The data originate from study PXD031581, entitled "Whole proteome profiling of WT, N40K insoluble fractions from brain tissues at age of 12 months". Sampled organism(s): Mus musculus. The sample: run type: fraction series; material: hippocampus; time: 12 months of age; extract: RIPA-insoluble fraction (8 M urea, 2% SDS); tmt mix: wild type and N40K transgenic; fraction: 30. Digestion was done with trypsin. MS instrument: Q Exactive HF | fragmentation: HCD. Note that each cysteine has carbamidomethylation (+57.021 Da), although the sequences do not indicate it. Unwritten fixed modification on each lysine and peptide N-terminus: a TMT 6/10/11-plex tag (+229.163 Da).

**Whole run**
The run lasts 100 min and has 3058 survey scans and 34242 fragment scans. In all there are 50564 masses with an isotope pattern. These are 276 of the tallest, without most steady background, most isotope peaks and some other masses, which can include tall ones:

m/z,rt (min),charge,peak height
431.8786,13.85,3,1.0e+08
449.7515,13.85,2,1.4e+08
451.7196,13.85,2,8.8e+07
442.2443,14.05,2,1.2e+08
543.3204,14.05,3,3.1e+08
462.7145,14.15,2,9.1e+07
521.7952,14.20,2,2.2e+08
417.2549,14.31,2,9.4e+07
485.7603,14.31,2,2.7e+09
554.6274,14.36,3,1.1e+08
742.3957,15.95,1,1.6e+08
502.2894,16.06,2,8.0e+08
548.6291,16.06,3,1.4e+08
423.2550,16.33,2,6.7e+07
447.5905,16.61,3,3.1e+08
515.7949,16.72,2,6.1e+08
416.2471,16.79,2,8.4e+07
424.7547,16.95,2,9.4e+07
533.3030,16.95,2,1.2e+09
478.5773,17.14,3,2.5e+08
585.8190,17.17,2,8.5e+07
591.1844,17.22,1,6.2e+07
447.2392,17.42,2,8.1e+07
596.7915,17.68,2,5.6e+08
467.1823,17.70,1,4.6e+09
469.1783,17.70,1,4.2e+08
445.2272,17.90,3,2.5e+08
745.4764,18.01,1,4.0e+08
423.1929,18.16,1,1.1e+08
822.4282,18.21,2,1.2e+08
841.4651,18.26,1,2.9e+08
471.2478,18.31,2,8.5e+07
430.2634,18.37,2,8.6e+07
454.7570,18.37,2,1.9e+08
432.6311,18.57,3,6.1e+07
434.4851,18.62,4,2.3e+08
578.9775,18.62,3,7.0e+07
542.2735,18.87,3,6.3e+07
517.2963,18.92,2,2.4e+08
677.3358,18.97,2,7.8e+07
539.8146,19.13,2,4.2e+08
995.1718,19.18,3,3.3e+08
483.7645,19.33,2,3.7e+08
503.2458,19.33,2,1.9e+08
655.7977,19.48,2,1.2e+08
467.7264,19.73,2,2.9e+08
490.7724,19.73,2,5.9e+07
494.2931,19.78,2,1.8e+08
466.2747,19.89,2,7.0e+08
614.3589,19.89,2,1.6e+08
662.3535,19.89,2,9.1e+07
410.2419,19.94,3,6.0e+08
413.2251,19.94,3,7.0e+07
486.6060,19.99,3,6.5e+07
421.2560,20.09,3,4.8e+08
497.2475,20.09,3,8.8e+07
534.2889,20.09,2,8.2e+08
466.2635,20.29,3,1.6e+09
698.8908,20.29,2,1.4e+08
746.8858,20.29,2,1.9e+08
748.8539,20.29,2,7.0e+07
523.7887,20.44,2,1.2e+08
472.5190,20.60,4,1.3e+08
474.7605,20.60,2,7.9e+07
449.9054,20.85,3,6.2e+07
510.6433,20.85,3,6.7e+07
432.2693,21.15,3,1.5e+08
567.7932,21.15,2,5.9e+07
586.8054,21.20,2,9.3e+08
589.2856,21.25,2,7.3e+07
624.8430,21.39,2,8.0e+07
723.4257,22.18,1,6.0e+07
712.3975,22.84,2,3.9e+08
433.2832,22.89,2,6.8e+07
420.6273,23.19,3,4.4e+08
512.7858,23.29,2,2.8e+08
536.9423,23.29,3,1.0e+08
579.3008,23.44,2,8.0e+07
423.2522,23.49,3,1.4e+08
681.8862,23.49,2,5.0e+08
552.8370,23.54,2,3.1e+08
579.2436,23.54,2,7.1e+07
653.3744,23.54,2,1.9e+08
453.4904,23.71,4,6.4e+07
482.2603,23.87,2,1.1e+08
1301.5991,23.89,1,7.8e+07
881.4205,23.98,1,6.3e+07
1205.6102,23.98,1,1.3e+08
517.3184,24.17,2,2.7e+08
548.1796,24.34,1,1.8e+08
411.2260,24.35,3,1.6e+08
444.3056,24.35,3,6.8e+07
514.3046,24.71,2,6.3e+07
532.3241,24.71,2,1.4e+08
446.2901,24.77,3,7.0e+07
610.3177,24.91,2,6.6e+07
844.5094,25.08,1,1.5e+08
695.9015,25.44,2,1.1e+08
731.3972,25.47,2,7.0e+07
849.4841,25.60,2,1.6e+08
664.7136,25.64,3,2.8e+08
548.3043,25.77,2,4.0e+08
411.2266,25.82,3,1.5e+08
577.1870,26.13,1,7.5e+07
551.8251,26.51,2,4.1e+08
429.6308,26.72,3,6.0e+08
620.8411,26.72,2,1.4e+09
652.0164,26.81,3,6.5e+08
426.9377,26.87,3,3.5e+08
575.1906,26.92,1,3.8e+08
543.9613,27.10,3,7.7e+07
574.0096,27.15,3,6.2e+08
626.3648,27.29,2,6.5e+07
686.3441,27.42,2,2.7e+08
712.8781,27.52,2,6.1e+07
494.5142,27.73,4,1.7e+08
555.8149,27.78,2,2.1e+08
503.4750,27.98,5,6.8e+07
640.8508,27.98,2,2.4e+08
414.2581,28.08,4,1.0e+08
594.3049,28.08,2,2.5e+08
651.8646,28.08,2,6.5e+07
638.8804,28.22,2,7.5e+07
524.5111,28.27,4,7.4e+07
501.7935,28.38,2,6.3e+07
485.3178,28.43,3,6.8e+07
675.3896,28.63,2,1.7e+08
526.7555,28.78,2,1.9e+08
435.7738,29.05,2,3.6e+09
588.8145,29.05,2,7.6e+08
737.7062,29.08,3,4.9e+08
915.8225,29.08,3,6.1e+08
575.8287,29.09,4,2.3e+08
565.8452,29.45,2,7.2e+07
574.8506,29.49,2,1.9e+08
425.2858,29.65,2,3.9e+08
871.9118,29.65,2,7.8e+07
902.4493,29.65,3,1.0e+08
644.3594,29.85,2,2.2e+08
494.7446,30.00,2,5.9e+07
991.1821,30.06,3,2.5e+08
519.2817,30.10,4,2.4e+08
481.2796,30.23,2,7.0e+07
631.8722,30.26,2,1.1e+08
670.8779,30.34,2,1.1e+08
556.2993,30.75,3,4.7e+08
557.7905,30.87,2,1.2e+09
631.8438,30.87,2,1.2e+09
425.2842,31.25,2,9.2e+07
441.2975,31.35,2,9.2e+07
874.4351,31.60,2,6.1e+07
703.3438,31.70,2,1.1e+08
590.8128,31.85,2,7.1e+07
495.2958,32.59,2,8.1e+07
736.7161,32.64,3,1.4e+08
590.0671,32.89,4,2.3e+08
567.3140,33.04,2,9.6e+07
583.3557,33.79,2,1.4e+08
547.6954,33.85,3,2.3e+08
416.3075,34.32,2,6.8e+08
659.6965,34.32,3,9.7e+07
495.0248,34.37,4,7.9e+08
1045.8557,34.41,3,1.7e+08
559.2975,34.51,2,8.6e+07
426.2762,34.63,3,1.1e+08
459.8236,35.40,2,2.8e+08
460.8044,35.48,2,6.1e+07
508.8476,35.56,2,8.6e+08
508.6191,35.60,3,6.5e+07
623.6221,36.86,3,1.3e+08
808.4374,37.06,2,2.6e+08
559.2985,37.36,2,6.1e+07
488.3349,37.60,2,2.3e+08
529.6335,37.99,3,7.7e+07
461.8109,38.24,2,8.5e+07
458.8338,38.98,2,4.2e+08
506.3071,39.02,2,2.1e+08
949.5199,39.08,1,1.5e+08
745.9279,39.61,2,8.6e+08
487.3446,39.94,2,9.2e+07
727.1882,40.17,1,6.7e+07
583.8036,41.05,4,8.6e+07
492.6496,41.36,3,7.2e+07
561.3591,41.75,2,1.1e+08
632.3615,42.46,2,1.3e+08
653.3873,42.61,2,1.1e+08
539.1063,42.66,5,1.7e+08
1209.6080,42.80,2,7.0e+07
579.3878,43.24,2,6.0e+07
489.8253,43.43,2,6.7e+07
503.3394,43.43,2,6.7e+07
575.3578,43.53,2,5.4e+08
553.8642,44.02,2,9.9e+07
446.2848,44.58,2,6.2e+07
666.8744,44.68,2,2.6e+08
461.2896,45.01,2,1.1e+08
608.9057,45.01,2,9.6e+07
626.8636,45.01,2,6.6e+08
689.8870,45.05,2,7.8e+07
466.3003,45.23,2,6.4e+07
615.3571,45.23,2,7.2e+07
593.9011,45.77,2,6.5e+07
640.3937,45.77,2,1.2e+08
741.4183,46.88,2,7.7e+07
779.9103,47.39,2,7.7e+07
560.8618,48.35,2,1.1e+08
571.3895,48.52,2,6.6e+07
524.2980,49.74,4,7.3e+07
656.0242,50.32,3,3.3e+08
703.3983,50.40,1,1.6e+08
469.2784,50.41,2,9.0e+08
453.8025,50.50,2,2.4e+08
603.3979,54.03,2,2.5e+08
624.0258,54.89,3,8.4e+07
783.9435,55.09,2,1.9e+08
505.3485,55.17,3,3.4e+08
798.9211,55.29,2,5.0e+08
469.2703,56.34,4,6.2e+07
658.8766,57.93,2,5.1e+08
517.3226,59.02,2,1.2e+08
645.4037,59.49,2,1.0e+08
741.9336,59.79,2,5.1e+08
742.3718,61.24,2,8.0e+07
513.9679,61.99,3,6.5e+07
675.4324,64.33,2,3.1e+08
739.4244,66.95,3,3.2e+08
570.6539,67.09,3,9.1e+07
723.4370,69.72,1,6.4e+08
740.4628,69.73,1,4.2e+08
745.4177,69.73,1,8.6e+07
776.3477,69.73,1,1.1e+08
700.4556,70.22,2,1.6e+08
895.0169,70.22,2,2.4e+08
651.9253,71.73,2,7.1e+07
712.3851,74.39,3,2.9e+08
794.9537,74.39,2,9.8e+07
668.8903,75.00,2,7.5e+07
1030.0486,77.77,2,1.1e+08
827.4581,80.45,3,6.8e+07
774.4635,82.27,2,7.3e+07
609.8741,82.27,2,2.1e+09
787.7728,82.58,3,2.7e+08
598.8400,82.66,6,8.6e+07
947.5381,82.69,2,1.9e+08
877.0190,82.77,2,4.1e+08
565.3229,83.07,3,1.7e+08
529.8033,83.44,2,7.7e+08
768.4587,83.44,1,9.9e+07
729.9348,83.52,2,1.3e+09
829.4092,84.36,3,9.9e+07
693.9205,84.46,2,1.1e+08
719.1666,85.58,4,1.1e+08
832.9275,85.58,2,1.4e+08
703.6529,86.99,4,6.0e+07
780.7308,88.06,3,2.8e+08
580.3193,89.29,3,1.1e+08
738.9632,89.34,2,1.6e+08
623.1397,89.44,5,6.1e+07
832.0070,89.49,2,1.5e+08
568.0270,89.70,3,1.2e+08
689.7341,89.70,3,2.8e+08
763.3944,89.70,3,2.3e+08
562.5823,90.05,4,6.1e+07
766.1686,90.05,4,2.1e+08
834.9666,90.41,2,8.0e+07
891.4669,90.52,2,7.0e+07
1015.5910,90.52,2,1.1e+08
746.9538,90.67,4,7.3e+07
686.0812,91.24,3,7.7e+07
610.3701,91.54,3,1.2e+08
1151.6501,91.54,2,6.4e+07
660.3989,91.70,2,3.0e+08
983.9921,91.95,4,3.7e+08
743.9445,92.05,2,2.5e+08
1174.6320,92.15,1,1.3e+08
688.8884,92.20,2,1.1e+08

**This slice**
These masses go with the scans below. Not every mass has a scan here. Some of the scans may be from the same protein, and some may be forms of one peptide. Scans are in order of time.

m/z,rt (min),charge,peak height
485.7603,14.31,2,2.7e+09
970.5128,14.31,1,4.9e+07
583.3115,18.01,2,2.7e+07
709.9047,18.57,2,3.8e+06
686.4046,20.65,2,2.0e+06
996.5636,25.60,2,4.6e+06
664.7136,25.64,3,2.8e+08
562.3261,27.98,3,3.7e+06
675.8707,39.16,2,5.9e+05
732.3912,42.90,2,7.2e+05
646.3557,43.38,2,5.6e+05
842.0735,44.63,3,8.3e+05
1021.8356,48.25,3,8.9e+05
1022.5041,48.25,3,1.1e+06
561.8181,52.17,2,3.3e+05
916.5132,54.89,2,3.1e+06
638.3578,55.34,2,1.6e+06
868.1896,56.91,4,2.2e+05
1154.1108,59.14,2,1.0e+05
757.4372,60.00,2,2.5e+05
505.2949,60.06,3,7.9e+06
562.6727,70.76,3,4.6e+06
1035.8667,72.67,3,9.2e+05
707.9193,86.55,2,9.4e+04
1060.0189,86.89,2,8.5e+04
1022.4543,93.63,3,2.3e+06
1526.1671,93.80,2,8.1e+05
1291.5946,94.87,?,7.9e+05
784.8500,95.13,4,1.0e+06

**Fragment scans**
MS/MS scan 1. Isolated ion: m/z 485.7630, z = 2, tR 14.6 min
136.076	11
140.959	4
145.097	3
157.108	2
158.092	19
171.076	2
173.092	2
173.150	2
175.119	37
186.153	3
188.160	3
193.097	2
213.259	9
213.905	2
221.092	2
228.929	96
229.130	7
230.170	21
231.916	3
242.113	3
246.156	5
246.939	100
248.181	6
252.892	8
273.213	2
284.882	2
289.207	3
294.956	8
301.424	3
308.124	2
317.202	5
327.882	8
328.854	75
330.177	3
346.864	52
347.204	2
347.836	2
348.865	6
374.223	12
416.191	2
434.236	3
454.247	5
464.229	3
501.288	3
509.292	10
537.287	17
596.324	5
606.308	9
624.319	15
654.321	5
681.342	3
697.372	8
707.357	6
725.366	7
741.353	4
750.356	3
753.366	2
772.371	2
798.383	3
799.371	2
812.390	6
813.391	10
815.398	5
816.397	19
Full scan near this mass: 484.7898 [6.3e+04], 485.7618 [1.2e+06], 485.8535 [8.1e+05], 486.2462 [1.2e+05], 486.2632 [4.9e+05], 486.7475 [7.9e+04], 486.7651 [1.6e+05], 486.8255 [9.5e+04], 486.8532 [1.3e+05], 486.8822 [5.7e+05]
Leading candidate: SGYSTAR
ID confidence: very high
Protein: Neurofilament light polypeptide (Nefl, P08551)
Matched peaks: 175.119: y1, 246.156: y2, 347.204: y3, 434.236: y4, 654.321: y6, 317.202: b1, 374.223: b2, 537.287: b3, 624.319: b4, 725.366: b5, 157.108: y1-H2O, 158.092: y1-NH3, 229.130: y2-NH3, 330.177: y3-NH3, 606.308: b4-H2O, 707.357: b5-H2O, 289.207: a1, 509.292: a3, 596.324: a4, 697.372: a5, 308.124: int. GYS, 136.076: Imm-Y, 230.170: cleaved tag

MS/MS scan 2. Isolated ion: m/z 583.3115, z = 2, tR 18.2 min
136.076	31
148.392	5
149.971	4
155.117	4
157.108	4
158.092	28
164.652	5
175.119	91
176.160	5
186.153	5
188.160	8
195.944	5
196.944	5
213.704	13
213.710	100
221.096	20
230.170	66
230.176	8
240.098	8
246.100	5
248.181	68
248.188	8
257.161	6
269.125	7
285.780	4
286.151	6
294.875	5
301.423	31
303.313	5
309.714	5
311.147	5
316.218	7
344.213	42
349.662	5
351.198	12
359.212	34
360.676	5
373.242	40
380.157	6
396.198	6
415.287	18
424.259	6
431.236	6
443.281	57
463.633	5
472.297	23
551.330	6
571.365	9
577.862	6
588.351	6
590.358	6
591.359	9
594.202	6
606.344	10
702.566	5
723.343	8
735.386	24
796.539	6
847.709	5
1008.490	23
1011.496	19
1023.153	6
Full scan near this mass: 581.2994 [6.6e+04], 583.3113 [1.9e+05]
Leading candidate: NVYEQQR
ID confidence: high
Protein: Protein bassoon (Bsn, O88737)
Matched peaks: 175.119: y1, 431.236: y3, 723.343: y5, 344.213: b1, 443.281: b2, 606.344: b3, 735.386: b4, 157.108: y1-H2O, 158.092: y1-NH3, 286.151: y2-NH3, 316.218: a1, 415.287: a2, 136.076: Imm-Y, 230.170: cleaved tag

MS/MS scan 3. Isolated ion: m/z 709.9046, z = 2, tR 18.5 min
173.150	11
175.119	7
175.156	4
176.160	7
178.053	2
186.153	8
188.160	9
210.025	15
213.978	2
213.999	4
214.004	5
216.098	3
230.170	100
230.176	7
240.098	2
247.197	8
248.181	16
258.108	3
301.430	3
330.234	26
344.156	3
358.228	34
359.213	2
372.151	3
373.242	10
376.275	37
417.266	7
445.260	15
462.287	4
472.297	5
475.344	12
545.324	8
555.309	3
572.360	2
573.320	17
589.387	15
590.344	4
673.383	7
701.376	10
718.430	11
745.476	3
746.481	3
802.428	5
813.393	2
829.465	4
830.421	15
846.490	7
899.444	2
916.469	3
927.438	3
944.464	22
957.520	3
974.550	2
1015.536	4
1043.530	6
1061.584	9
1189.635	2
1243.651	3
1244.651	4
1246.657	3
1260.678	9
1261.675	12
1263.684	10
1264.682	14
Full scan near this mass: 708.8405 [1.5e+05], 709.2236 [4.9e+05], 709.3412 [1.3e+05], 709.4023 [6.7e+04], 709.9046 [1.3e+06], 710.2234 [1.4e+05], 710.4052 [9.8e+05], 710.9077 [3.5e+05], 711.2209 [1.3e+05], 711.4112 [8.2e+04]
Leading candidate: QSQQENVK
ID confidence: very high
Protein: Caskin-1 (Caskin1, Q6P9K8)
Matched peaks: 376.275: y1, 475.344: y2, 589.387: y3, 718.430: y4, 846.490: y5, 974.550: y6, 1061.584: y7, 358.228: b1, 445.260: b2, 573.320: b3, 701.376: b4, 830.421: b5, 944.464: b6, 1043.530: b7, 572.360: y3-NH3, 829.465: y5-NH3, 957.520: y6-NH3, 555.309: b3-H2O, 813.393: b5-NH3, 927.438: b6-NH3, 330.234: a1, 417.266: a2, 545.324: a3, 673.383: a4, 802.428: a5, 916.469: a6, 1015.536: a7, 216.098: int. SQ, 240.098: int. QE-H2O, 258.108: int. QE, 344.156: int. SQQ, 372.151: int. QEN, 230.170: cleaved tag

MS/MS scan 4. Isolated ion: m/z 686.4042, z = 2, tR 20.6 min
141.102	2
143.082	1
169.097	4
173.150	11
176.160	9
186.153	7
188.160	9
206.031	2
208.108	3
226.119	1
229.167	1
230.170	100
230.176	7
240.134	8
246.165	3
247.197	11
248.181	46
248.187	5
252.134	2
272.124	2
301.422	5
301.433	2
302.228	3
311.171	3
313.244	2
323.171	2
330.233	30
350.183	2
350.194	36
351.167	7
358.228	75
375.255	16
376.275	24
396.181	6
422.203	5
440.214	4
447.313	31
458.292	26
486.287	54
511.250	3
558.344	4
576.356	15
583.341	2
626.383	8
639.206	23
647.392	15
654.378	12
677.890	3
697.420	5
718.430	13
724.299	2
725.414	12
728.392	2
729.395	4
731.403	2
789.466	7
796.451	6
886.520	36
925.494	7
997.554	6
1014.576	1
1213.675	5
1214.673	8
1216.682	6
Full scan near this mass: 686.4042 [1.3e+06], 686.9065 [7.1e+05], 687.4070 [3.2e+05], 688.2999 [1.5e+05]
Leading candidate: QQPAAAEAK
ID confidence: very high
Protein: MICAL-like protein 1 (Micall1, Q8BGT6)
Matched peaks: 376.275: y1, 447.313: y2, 576.356: y3, 647.392: y4, 718.430: y5, 789.466: y6, 886.520: y7, 1014.576: y8, 358.228: b1, 486.287: b2, 583.341: b3, 654.378: b4, 725.414: b5, 796.451: b6, 925.494: b7, 558.344: y3-H2O, 997.554: y8-NH3, 330.233: a1, 458.292: a2, 626.383: a4, 697.420: a5, 677.890: precursor-NH3++, 141.102: int. PA-CO, 143.082: int. AA, 169.097: int. PA, 226.119: int. QP, 240.134: int. PAA, 272.124: int. AAE, 311.171: int. PAAA, 440.214: int. PAAAE, 511.250: int. PAAAEA, 230.170: cleaved tag

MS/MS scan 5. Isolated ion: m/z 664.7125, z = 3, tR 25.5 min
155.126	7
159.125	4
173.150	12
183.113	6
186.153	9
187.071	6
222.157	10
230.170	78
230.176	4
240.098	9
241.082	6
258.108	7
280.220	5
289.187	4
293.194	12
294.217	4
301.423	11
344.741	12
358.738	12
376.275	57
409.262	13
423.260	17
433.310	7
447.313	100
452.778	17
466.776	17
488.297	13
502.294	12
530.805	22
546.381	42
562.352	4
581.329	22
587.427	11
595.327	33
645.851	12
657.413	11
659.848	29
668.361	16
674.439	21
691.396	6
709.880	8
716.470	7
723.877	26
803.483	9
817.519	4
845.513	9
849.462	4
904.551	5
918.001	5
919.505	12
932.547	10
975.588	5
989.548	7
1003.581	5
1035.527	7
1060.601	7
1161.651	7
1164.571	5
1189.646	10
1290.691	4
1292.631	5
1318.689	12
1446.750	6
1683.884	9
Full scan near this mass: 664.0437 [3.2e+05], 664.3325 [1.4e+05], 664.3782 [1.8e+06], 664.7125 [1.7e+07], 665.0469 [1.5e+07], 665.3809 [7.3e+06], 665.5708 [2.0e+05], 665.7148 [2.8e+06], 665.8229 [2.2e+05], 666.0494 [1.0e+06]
Leading candidate: KEESAGEEQVAK
ID confidence: very high
Protein: Neurofilament light polypeptide (Nefl, P08551)
Matched peaks: 376.275: y1, 447.313: y2, 546.381: y3, 674.439: y4, 803.483: y5, 989.548: y7, 587.427: b1, 294.217: b1++, 716.470: b2, 358.738: b2++, 845.513: b3, 423.260: b3++, 932.547: b4, 466.776: b4++, 1003.581: b5, 502.294: b5++, 1060.601: b6, 530.805: b6++, 1189.646: b7, 595.327: b7++, 1318.689: b8, 659.848: b8++, 1446.750: b9, 723.877: b9++, 657.413: y4-NH3, 817.519: a3, 904.551: a4, 975.588: a5, 1161.651: a7, 1290.691: a8, 187.071: int. GE, 240.098: int. EQ-H2O, 258.108: int. EQ, 230.170: cleaved tag

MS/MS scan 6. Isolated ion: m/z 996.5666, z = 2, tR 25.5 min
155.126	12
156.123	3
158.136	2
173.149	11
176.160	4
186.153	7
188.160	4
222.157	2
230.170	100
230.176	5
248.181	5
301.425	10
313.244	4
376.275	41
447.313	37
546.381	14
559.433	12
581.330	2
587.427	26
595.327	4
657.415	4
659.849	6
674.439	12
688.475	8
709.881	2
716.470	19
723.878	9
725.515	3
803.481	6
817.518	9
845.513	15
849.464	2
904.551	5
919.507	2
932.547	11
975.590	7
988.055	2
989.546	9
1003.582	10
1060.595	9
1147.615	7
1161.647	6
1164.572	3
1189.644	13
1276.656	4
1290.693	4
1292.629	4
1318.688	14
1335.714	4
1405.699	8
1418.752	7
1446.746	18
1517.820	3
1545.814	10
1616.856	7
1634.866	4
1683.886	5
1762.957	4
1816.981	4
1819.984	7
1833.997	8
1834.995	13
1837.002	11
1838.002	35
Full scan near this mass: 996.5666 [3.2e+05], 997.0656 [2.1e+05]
The same neutral mass as scan 5, at another charge and at about the same time. Shared peaks include scan 5's b9, b9++, y1, y2, y3, y4, y5 and y7.
Leading candidate: KEESAGEEQVAK
ID confidence: very high
Protein: Neurofilament light polypeptide (Nefl, P08551)
Matched peaks: 376.275: y1, 447.313: y2, 546.381: y3, 674.439: y4, 803.481: y5, 989.546: y7, 1147.615: y9, 1276.656: y10, 1405.699: y11, 587.427: b1, 716.470: b2, 845.513: b3, 932.547: b4, 1003.582: b5, 1060.595: b6, 1189.644: b7, 595.327: b7++, 1318.688: b8, 659.849: b8++, 1446.746: b9, 723.878: b9++, 1545.814: b10, 1616.856: b11, 657.415: y4-NH3, 559.433: a1, 688.475: a2, 817.518: a3, 904.551: a4, 975.590: a5, 1161.647: a7, 1290.693: a8, 1418.752: a9, 1517.820: a10, 988.055: precursor-NH3++, 230.170: cleaved tag

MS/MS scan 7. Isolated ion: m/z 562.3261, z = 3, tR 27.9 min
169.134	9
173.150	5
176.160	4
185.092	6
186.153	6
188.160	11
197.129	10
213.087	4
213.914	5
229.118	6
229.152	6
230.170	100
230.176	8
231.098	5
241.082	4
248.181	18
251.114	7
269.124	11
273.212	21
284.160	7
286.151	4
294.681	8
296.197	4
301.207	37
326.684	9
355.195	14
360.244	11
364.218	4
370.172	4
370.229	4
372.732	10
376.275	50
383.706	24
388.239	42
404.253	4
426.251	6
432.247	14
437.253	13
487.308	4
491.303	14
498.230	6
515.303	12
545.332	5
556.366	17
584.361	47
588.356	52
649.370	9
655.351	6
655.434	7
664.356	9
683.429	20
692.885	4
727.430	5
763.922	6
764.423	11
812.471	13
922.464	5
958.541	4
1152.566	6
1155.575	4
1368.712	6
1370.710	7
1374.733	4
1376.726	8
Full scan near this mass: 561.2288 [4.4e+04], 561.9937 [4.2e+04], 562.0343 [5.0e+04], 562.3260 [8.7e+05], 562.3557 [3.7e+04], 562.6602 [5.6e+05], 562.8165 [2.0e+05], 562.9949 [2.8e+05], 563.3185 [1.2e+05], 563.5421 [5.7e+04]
Leading candidate: ASPVVEERPDK
ID confidence: very high
Protein: Isoform 2 of Leucine-rich repeat flightless-interacting protein 1 (Lrrfip1, Q3UZ39-2) (or a close relative)
Matched peaks: 376.275: y1, 491.303: y2, 588.356: y3, 294.681: y3++, 372.732: y4++, 437.253: y5++, 649.370: y9++, 692.885: y10++, 301.207: b1, 388.239: b2, 584.361: b4, 683.429: b5, 812.471: b6, 655.351: b10++, 727.430: y4-NH3, 364.218: y4-NH3++, 370.229: b2-H2O, 273.212: a1, 360.244: a2, 556.366: a4, 655.434: a5, 169.134: int. PV-CO, 185.092: int. SP, 197.129: int. PV, 213.087: int. PD, 229.118: int. VE, 284.160: int. SPV, 286.151: int. ER, 296.197: int. PVV, 498.230: int. ERPD, 230.170: cleaved tag

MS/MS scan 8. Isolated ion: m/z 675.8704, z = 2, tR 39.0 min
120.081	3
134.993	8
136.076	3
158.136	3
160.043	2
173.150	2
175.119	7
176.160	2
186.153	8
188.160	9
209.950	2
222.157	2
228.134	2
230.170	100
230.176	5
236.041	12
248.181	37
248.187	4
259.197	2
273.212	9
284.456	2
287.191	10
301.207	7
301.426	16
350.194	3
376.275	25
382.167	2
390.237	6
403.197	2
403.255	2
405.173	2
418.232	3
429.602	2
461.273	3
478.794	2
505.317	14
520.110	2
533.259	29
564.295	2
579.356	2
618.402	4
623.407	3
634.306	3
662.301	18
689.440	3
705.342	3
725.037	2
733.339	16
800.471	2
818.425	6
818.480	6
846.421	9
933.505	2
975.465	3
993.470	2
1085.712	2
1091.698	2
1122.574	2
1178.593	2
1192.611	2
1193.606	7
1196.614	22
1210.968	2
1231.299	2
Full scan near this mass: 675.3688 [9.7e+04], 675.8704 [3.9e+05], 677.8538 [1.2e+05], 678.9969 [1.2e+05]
Leading candidate: GMN[Deamidated]EALEK
ID confidence: very high
Protein: Neurofilament light polypeptide (Nefl, P08551)
Matched peaks: 376.275: y1, 505.317: y2, 618.402: y3, 689.440: y4, 818.480: y5, 933.505: y6, 287.191: b1, 418.232: b2, 533.259: b3, 662.301: b4, 733.339: b5, 846.421: b6, 975.465: b7, 800.471: y5-H2O, 259.197: a1, 390.237: a2, 634.306: a4, 705.342: a5, 818.425: a6, 230.170: cleaved tag

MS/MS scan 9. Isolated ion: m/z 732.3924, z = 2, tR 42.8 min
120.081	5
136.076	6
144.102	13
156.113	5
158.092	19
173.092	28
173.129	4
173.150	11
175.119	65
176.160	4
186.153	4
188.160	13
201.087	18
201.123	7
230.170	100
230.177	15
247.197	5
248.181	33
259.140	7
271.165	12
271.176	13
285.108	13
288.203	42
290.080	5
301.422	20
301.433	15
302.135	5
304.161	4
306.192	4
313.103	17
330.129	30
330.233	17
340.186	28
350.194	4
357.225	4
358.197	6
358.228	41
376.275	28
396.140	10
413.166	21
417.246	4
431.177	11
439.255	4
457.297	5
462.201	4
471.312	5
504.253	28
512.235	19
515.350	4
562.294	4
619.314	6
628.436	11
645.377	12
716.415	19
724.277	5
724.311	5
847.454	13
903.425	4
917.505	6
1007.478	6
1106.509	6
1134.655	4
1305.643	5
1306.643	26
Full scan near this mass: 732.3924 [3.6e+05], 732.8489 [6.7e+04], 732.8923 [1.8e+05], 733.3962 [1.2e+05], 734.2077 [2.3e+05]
Leading candidate: QVSTAMAEEIR
ID confidence: very high
Protein: Mitofusin-2 (Mfn2, Q80U63)
Matched peaks: 175.119: y1, 288.203: y2, 417.246: y3, 1007.478: y9, 358.228: b1, 457.297: b2, 645.377: b4, 716.415: b5, 847.454: b6, 158.092: y1-NH3, 271.176: y2-NH3, 903.425: y8-NH3, 330.233: a1, 330.129: int. AEE, 230.170: cleaved tag

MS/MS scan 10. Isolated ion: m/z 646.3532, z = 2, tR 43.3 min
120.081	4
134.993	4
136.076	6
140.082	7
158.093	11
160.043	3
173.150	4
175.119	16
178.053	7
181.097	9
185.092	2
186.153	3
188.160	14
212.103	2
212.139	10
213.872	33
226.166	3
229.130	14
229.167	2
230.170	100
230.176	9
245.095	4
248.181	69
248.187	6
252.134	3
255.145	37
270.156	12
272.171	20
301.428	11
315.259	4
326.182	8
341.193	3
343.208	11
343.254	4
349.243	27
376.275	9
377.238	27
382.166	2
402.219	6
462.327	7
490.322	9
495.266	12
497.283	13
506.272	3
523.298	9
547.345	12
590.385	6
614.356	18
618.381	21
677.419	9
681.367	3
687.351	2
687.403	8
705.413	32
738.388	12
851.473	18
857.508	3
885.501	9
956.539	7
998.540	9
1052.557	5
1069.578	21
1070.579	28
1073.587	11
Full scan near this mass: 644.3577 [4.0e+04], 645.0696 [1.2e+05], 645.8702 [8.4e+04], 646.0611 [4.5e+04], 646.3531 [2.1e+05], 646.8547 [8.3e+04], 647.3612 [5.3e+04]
Leading candidate: FLGASPM[Oxidation]APR
ID confidence: very high
Protein: Ankyrin repeat domain-containing protein SOWAHA (Sowaha, Q8BLS7)
Matched peaks: 175.119: y1, 272.171: y2, 343.208: y3, 377.238: b1, 490.322: b2, 547.345: b3, 618.381: b4, 705.413: b5, 158.093: y1-NH3, 255.145: y2-NH3, 326.182: y3-NH3, 523.298: y5-CH4SO, 681.367: y7-CH4SO, 738.388: y8-CH4SO, 851.473: y9-CH4SO, 687.403: b5-H2O, 885.501: b7-CH4SO, 956.539: b8-CH4SO, 349.243: a1, 462.327: a2, 590.385: a4, 677.419: a5, 614.356: precursor-CH4SO++, 120.081: Imm-F, 230.170: cleaved tag

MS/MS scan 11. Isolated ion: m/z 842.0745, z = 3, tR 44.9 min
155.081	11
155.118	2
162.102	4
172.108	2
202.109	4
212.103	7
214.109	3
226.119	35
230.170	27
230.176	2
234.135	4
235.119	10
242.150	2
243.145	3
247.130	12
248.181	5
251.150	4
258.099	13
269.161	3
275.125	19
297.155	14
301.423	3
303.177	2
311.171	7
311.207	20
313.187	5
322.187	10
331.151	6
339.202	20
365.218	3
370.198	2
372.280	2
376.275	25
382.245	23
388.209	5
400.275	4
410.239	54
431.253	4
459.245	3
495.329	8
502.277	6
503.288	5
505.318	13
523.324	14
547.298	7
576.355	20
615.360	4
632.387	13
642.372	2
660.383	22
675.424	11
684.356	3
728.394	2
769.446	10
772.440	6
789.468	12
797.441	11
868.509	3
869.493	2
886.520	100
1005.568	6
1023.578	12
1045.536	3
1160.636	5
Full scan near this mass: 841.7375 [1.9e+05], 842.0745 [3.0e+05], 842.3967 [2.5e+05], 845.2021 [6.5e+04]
Leading candidate: GLPSSASDM[Oxidation]SLQTEEQWEAGR
ID confidence: low
Protein: Protein bassoon (Bsn, O88737), if the peptide is right
Matched peaks: 303.177: y3, 400.275: b2, 372.280: a2, 230.170: cleaved tag

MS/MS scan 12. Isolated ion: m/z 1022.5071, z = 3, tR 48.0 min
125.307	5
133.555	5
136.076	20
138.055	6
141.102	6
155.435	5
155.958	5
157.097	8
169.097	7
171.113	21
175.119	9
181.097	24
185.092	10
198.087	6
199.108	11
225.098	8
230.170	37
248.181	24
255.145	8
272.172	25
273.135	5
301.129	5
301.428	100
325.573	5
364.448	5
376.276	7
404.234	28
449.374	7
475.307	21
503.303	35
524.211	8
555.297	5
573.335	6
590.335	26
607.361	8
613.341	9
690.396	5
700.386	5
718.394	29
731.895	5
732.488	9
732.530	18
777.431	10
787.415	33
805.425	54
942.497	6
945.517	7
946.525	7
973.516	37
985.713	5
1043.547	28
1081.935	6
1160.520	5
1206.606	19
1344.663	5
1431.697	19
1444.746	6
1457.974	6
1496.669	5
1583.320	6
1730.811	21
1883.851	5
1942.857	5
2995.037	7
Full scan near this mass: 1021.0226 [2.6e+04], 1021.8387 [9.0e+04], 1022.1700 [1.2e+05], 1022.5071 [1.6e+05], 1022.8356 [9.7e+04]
Leading candidate: SSVSQSPAPTYPSDSHYTSLEQNVPR selected as M+2
ID confidence: high
Protein: Protein bassoon (Bsn, O88737)
Matched peaks: 175.119: y1, 272.172: y2, 613.341: y5, 942.497: y8, 1043.547: y9, 1206.606: y10, 404.234: b2, 503.303: b3, 590.335: b4, 718.394: b5, 805.425: b6, 973.516: b8, 255.145: y2-NH3, 700.386: b5-H2O, 787.415: b6-H2O, 475.307: a3, 690.396: a5, 777.431: a6, 945.517: a8, 141.102: int. PA-CO, 157.097: int. SP-CO, 169.097: int. PA, 171.113: int. PT-CO, 181.097: int. PT-H2O, 185.092: int. SP, 199.108: int. PT, 225.098: int. SH, 273.135: int. HY-CO, 301.129: int. HY, 524.211: int. PSDSH, 136.076: Imm-Y, 230.170: cleaved tag, 946.525: a8 iso1

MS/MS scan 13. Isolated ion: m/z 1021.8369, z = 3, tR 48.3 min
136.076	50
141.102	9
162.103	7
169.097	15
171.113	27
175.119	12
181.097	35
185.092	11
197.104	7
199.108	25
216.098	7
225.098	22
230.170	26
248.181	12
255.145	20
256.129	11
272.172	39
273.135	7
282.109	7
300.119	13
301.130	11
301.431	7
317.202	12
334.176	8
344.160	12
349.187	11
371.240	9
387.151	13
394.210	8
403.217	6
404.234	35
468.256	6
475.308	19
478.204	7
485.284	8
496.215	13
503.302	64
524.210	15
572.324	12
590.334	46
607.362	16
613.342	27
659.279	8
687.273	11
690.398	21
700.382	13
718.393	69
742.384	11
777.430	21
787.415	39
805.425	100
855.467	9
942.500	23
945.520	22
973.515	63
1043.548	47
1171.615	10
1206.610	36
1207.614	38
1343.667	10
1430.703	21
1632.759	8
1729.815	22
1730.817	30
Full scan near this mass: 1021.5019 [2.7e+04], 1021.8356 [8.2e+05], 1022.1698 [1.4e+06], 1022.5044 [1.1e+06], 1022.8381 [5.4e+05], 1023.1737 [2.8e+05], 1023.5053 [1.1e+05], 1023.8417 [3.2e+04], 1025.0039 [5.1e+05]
Leading candidate: SSVSQSPAPTYPSDSHYTSLEQNVPR
ID confidence: very high
Protein: Protein bassoon (Bsn, O88737)
Matched peaks: 175.119: y1, 272.172: y2, 371.240: y3, 485.284: y4, 613.342: y5, 742.384: y6, 855.467: y7, 942.500: y8, 1043.548: y9, 1206.610: y10, 1343.667: y11, 1430.703: y12, 1632.759: y14, 1729.815: y15, 317.202: b1, 404.234: b2, 503.302: b3, 590.334: b4, 718.393: b5, 805.425: b6, 973.515: b8, 1171.615: b10, 255.145: y2-NH3, 468.256: y4-NH3, 572.324: b4-H2O, 700.382: b5-H2O, 787.415: b6-H2O, 475.308: a3, 690.398: a5, 777.430: a6, 945.520: a8, 141.102: int. PA-CO, 169.097: int. PA, 171.113: int. PT-CO, 181.097: int. PT-H2O, 185.092: int. SP, 197.104: int. SH-CO, 199.108: int. PT, 216.098: int. SQ, 225.098: int. SH, 256.129: int. SPA, 273.135: int. HY-CO, 282.109: int. PSD-H2O, 300.119: int. PSD, 301.130: int. HY, 387.151: int. PSDS, 524.210: int. PSDSH, 687.273: int. PSDSHY, 136.076: Imm-Y, 230.170: cleaved tag, 1207.614: y10 iso1, 1730.817: y15 iso1

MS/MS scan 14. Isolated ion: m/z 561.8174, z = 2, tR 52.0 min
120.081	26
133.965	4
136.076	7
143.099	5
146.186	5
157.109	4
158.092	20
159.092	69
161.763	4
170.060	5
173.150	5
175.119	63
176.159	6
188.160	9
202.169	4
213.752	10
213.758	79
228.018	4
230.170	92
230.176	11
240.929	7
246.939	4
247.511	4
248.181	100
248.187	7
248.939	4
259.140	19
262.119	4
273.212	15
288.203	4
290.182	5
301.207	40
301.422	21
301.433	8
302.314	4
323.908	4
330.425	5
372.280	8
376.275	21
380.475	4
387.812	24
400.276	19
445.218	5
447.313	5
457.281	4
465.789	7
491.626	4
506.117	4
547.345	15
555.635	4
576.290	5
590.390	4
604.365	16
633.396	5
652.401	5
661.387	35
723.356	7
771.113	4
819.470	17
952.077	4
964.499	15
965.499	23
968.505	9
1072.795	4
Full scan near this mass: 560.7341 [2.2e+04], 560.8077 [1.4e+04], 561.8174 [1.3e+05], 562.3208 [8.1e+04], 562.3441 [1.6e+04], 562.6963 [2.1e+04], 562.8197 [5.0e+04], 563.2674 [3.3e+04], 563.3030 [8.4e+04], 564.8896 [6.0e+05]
Leading candidate: AVFGGWTR
ID confidence: very high
Protein: Patatin-like phospholipase domain-containing protein 6 (Pnpla6, Q3TRM4)
Matched peaks: 175.119: y1, 576.290: y5, 723.356: y6, 301.207: b1, 400.276: b2, 547.345: b3, 604.365: b4, 661.387: b5, 157.109: y1-H2O, 158.092: y1-NH3, 259.140: y2-NH3, 445.218: y3-NH3, 273.212: a1, 372.280: a2, 633.396: a5, 262.119: int. FGG, 120.081: Imm-F, 159.092: Imm-W, 230.170: cleaved tag

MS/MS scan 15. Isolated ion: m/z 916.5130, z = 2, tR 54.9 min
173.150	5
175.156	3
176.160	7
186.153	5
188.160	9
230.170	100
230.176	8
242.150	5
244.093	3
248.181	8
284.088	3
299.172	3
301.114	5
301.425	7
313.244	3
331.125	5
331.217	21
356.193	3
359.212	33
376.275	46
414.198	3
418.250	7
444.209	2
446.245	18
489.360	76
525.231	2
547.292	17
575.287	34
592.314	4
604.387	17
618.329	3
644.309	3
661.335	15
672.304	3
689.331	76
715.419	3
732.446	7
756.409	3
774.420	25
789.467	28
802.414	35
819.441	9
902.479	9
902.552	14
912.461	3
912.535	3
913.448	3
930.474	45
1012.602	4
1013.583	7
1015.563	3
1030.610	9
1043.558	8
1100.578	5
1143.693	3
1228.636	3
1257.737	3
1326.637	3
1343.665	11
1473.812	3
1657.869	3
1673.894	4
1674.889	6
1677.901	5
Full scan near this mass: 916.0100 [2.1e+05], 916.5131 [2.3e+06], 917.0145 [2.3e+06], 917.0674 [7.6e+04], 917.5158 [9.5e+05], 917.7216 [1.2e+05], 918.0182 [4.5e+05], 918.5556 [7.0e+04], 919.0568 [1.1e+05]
Leading candidate: ESENIQLGQDLK
ID confidence: very high
Protein: MAM domain-containing glycosylphosphatidylinositol anchor protein 1 (Mdga1, Q0PMG2)
Matched peaks: 376.275: y1, 489.360: y2, 604.387: y3, 732.446: y4, 789.467: y5, 902.552: y6, 1030.610: y7, 1143.693: y8, 1257.737: y9, 1473.812: y11, 359.212: b1, 446.245: b2, 575.287: b3, 689.331: b4, 802.414: b5, 930.474: b6, 1043.558: b7, 1100.578: b8, 1228.636: b9, 1343.665: b10, 715.419: y4-NH3, 1012.602: y7-H2O, 1013.583: y7-NH3, 672.304: b4-NH3, 912.461: b6-H2O, 913.448: b6-NH3, 1326.637: b10-NH3, 331.217: a1, 418.250: a2, 547.292: a3, 661.335: a4, 774.420: a5, 902.479: a6, 1015.563: a7, 242.150: int. IQ, 244.093: int. EN, 299.172: int. QLG, 301.114: int. GQD, 331.125: int. SEN, 356.193: int. NIQ, 414.198: int. LGQD, 444.209: int. SENI, 230.170: cleaved tag

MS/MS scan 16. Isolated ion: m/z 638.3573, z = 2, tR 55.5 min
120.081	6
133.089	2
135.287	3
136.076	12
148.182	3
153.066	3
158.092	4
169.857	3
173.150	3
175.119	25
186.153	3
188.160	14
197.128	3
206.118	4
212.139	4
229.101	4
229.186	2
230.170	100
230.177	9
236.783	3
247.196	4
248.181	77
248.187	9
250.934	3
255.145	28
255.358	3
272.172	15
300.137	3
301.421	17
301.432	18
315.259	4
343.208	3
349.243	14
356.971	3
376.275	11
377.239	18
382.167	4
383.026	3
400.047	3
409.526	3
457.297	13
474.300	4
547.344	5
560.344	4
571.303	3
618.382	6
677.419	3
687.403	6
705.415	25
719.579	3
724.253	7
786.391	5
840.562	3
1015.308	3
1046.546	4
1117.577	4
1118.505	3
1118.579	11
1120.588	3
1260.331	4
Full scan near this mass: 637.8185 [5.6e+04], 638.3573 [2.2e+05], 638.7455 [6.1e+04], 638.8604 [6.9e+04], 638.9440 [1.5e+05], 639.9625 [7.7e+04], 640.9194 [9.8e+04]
Compared with scan 10, the neutral mass is about 15.99 Da lighter. Recurring here: scan 10's b1, b3, b4, b5, y1, y2 and y3.
Leading candidate: FLGASPMAPR
ID confidence: very high
Protein: Ankyrin repeat domain-containing protein SOWAHA (Sowaha, Q8BLS7)
Matched peaks: 175.119: y1, 272.172: y2, 343.208: y3, 571.303: y5, 786.391: y8, 377.239: b1, 547.344: b3, 618.382: b4, 705.415: b5, 158.092: y1-NH3, 255.145: y2-NH3, 687.403: b5-H2O, 349.243: a1, 677.419: a5, 300.137: int. PMA, 120.081: Imm-F, 230.170: cleaved tag

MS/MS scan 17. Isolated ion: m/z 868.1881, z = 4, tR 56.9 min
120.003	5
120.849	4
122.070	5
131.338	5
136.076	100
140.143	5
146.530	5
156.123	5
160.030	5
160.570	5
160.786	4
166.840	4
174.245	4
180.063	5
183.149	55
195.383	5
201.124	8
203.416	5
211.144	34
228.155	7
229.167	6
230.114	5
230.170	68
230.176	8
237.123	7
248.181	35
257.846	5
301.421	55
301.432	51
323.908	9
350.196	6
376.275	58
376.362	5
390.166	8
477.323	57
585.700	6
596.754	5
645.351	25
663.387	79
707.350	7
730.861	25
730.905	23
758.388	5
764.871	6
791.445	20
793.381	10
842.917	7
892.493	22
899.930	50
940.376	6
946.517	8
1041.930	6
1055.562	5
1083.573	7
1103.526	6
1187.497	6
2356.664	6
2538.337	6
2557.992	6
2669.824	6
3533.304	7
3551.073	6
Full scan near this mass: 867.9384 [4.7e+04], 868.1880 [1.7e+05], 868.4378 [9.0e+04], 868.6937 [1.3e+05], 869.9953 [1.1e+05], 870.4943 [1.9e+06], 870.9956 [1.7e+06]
Leading candidate: RGSDTLSHSQDNGVDIYEPLYTQGETK selected as M+1
ID confidence: low
Also possible: RGSDTLSHSQDN[Deamidated]GVDIYEPLYTQGETK - very low
A deamidated peptide is hard to tell from a heavier isotope of the unmodified one.
Protein: MAM domain-containing glycosylphosphatidylinositol anchor protein 1 (Mdga1, Q0PMG2)
Matched peaks (first sequence): 376.275: y1, 477.323: y2, 663.387: y4, 791.445: y5, 892.493: y6, 1055.562: y7, 645.351: b4, 946.517: b7, 1083.573: b8, 707.350: b11++, 899.930: b15++, 183.149: int. PL-CO, 201.124: int. LS, 211.144: int. PL, 230.114: int. TQ, 390.166: int. YEP, 136.076: Imm-Y, 230.170: cleaved tag

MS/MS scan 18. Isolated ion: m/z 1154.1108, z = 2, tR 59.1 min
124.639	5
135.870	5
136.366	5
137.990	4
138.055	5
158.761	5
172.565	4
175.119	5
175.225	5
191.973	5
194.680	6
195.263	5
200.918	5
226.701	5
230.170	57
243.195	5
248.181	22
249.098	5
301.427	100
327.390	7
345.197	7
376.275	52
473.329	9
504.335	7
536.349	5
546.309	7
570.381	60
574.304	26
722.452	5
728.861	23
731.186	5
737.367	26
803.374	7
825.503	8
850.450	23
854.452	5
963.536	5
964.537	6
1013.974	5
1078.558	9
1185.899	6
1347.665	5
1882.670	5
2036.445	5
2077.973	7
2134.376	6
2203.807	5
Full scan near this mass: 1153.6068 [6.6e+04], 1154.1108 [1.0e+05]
Leading candidate: SQEYLLDEGM[Oxidation]APGTPPK
ID confidence: high
Protein: Caskin-1 (Caskin1, Q6P9K8)
Matched peaks: 376.275: y1, 473.329: y2, 570.381: y3, 825.503: y6, 574.304: b3, 737.367: b4, 850.450: b5, 963.536: b6, 1078.558: b7, 1347.665: b10-CH4SO, 546.309: a3, 230.170: cleaved tag, 964.537: b6 iso1

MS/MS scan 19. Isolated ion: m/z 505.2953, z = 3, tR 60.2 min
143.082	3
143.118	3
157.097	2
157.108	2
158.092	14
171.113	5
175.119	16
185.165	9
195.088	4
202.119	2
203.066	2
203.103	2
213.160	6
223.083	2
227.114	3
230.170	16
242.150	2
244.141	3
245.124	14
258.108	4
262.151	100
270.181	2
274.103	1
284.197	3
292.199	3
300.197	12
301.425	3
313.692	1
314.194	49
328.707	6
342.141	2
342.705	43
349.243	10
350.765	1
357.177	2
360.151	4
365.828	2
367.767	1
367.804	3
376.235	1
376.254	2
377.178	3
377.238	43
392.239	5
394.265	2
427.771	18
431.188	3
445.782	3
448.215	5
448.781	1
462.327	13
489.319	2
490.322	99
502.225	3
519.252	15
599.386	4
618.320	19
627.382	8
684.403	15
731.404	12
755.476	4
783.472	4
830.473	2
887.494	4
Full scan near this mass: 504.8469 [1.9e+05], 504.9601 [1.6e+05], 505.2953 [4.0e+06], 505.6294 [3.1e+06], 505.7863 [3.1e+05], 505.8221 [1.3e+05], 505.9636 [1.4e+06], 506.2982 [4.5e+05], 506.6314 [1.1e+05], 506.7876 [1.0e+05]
Leading candidate: FLHGVIVAADSR
ID confidence: very high
Protein: Proteasome subunit beta type-5 (Psmb5, O55234)
Matched peaks: 175.119: y1, 262.151: y2, 377.178: y3, 448.215: y4, 519.252: y5, 618.320: y6, 731.404: y7, 830.473: y8, 887.494: y9, 377.238: b1, 490.322: b2, 627.382: b3, 314.194: b3++, 684.403: b4, 342.705: b4++, 783.472: b5, 392.239: b5++, 448.781: b6++, 157.108: y1-H2O, 158.092: y1-NH3, 244.141: y2-H2O, 245.124: y2-NH3, 360.151: y3-NH3, 431.188: y4-NH3, 502.225: y5-NH3, 349.243: a1, 462.327: a2, 599.386: a3, 755.476: a5, 143.082: int. AA, 143.118: int. VA-CO, 157.097: int. GV, 171.113: int. VA, 185.165: int. VI-CO, 195.088: int. HG, 203.066: int. DS, 213.160: int. VI, 242.150: int. VAA, 258.108: int. AAD, 270.181: int. GVI, 274.103: int. ADS, 284.197: int. IVA, 357.177: int. VAAD, 230.170: cleaved tag

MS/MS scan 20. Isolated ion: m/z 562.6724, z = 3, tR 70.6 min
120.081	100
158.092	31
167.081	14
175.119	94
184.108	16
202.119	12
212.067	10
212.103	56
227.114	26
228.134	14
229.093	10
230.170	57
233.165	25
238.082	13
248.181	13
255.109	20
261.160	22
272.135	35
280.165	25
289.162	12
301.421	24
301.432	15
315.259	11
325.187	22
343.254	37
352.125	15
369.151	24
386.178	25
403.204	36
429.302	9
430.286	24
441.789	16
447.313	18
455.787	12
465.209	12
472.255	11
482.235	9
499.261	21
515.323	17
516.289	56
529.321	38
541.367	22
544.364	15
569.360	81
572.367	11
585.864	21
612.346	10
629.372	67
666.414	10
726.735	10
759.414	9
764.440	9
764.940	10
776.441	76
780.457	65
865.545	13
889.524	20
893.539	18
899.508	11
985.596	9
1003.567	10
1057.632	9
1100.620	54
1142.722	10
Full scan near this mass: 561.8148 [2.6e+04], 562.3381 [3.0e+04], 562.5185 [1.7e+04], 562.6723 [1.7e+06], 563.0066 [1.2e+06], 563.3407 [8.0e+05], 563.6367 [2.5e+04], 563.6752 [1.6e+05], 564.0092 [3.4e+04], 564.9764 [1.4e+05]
Leading candidate: LSRPNIFILNNR
ID confidence: very high
Protein: Mitofusin-2 (Mfn2, Q80U63)
Matched peaks: 175.119: y1, 289.162: y2, 403.204: y3, 516.289: y4, 629.372: y5, 776.441: y6, 889.524: y7, 1003.567: y8, 1100.620: y9, 343.254: b1, 430.286: b2, 455.787: b6++, 1057.632: b7, 529.321: b7++, 585.864: b8++, 158.092: y1-NH3, 272.135: y2-NH3, 386.178: y3-NH3, 499.261: y4-NH3, 612.346: y5-NH3, 759.414: y6-NH3, 569.360: b3-NH3, 666.414: b4-NH3, 780.457: b5-NH3, 893.539: b6-NH3, 315.259: a1, 184.108: int. PN-CO, 212.103: int. PN, 228.134: int. NI, 229.093: int. NN, 233.165: int. IF-CO, 261.160: int. IF, 325.187: int. PNI, 472.255: int. PNIF, 120.081: Imm-F, 230.170: cleaved tag

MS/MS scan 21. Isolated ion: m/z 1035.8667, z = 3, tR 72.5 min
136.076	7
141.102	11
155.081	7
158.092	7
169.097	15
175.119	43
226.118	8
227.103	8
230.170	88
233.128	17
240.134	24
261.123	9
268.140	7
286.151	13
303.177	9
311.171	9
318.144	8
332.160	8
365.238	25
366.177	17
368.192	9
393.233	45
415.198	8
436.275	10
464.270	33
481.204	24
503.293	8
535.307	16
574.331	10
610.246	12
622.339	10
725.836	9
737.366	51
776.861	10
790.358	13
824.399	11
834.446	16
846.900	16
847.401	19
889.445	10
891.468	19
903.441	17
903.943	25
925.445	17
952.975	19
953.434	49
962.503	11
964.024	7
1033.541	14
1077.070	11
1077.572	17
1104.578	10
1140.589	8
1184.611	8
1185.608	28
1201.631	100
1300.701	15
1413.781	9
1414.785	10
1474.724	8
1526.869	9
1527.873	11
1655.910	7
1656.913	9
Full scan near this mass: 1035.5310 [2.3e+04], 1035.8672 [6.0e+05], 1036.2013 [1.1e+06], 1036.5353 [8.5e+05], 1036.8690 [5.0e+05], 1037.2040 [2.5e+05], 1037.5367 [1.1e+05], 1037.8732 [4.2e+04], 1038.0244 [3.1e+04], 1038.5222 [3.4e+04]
Leading candidate: YAASDSEPERDELLVPAAAGPYATVQR
ID confidence: very high
Protein: Caskin-1 (Caskin1, Q6P9K8)
Matched peaks: 175.119: y1, 303.177: y2, 503.293: y4, 574.331: y5, 834.446: y7, 891.468: y8, 962.503: y9, 1033.541: y10, 1104.578: y11, 1201.631: y12, 1300.701: y13, 1413.781: y14, 1526.869: y15, 1655.910: y16, 964.024: y18++, 1077.070: y20++, 393.233: b1, 464.270: b2, 535.307: b3, 622.339: b4, 737.366: b5, 824.399: b6, 953.434: b7, 725.836: b11++, 790.358: b12++, 846.900: b13++, 903.441: b14++, 952.975: b15++, 158.092: y1-NH3, 286.151: y2-NH3, 1184.611: y12-NH3, 365.238: a1, 436.275: a2, 925.445: a7, 141.102: int. PA-CO, 155.081: int. GP, 169.097: int. PA, 226.118: int. AGP, 227.103: int. EP, 233.128: int. PY-CO, 240.134: int. PAA, 261.123: int. PY, 311.171: int. PAAA, 318.144: int. GPY, 332.160: int. PYA, 368.192: int. PAAAG, 136.076: Imm-Y, 230.170: cleaved tag, 847.401: b13++ iso1, 903.943: b14++ iso1, 1077.572: y20++ iso1, 1414.785: y14 iso1, 1527.873: y15 iso1, 1656.913: y16 iso1

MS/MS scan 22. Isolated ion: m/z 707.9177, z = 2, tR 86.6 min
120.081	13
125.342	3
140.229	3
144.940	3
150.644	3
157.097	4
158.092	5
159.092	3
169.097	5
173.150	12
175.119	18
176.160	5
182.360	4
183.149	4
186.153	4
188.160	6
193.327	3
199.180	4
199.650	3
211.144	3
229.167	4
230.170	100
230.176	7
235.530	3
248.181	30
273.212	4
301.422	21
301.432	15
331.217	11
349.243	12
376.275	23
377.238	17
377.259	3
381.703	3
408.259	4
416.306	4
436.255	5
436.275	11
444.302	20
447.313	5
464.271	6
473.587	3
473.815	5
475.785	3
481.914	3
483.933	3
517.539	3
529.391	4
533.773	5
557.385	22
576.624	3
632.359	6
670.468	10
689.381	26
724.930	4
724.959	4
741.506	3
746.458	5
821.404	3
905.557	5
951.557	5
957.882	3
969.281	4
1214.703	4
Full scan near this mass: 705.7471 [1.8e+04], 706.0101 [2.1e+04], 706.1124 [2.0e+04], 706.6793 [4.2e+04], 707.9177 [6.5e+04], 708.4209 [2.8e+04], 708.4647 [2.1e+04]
Leading candidate: not identified

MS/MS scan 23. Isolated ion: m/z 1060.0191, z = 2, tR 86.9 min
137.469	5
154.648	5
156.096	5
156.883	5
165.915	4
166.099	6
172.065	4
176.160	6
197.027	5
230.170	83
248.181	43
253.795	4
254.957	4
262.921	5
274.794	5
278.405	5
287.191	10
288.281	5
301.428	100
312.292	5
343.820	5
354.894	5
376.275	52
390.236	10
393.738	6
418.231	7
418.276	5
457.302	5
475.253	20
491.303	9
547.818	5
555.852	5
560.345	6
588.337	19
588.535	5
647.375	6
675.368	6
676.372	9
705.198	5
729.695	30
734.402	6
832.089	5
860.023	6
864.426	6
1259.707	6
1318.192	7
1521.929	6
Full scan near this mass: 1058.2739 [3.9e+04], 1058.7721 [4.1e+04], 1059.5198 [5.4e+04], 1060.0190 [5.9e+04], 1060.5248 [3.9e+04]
Leading candidate: GMGLSM[Oxidation]GTMICGWDK selected as M+1
ID confidence: low
Also possible: GMGLSMGTM[Oxidation]ICGWDK selected as M+1 - low
These differ only in where the modification sits.
Protein: Proteasome subunit beta type-5 (Psmb5, O55234)
Matched peaks (first sequence): 376.275: y1, 491.303: y2, 734.402: y4, 287.191: b1, 418.231: b2, 475.253: b3, 588.337: b4, 675.368: b5, 390.236: a2, 560.345: a4, 647.375: a5, 230.170: cleaved tag, 676.372: b5 iso1

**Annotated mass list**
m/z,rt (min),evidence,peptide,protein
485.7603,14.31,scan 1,SGYSTAR,Nefl
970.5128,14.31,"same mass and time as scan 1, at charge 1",SGYSTAR,Nefl
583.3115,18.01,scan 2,NVYEQQR,Bsn
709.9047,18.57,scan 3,QSQQENVK,Caskin1
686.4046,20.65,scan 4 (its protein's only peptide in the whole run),QQPAAAEAK,Micall1 (rests on one peptide)
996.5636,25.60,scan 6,KEESAGEEQVAK,Nefl
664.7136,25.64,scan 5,KEESAGEEQVAK,Nefl
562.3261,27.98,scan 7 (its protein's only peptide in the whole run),ASPVVEERPDK,Lrrfip1 (or a close relative) (rests on one peptide)
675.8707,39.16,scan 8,GMN[Deamidated]EALEK,Nefl
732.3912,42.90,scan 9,QVSTAMAEEIR,Mfn2
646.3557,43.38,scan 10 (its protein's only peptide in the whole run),FLGASPM[Oxidation]APR,Sowaha (rests on one peptide)
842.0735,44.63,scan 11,GLPSSASDM[Oxidation]SLQTEEQWEAGR (uncertain),"Bsn, if the peptide is right"
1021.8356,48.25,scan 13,SSVSQSPAPTYPSDSHYTSLEQNVPR,Bsn
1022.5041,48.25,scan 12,SSVSQSPAPTYPSDSHYTSLEQNVPR selected as M+2,Bsn
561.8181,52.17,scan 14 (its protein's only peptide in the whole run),AVFGGWTR,Pnpla6 (rests on one peptide)
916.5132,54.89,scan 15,ESENIQLGQDLK,Mdga1
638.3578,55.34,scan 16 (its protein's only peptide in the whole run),FLGASPMAPR,Sowaha (rests on one peptide)
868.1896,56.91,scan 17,RGSDTLSHSQDNGVDIYEPLYTQGETK selected as M+1 (uncertain),Mdga1
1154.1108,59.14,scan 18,SQEYLLDEGM[Oxidation]APGTPPK,Caskin1
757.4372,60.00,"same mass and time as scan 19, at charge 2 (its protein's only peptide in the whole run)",FLHGVIVAADSR,Psmb5 (rests on one peptide)
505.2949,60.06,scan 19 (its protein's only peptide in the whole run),FLHGVIVAADSR,Psmb5 (rests on one peptide)
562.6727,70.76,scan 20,LSRPNIFILNNR,Mfn2
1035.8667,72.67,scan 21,YAASDSEPERDELLVPAAAGPYATVQR,Caskin1
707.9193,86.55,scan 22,unknown,-
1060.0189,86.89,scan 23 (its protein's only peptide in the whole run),GMGLSM[Oxidation]GTMICGWDK selected as M+1 (site uncertain),Psmb5 (rests on one peptide)
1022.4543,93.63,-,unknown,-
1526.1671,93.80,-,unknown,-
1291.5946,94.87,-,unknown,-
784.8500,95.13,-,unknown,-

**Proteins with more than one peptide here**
- Scans 1, 5, 6 and 8: 3 peptides of Neurofilament light polypeptide (Nefl, P08551). These scans cover residues 31-37, 325-332 and 529-540 of its 543 residues.
- Scans 2, 12 and 13: 2 peptides of Protein bassoon (Bsn, O88737). These scans cover residues 3213-3238 and 3424-3430 of its 3942 residues. Scan 11 may belong here too.
- Scans 3, 18 and 21: 3 peptides of Caskin-1 (Caskin1, Q6P9K8). These scans cover residues 728-744, 888-914 and 1134-1141 of its 1431 residues.
- Scans 9 and 20: 2 peptides of Mitofusin-2 (Mfn2, Q80U63). These scans cover residues 248-259 and 429-439 of its 757 residues.
- Scans 15 and 17: 2 peptides of MAM domain-containing glycosylphosphatidylinositol anchor protein 1 (Mdga1, Q0PMG2). These scans cover residues 171-197 and 343-354 of its 956 residues.
- Scans 19 and 23: 2 peptides of Proteasome subunit beta type-5 (Psmb5, O55234). These scans cover residues 67-78 and 151-165 of its 264 residues.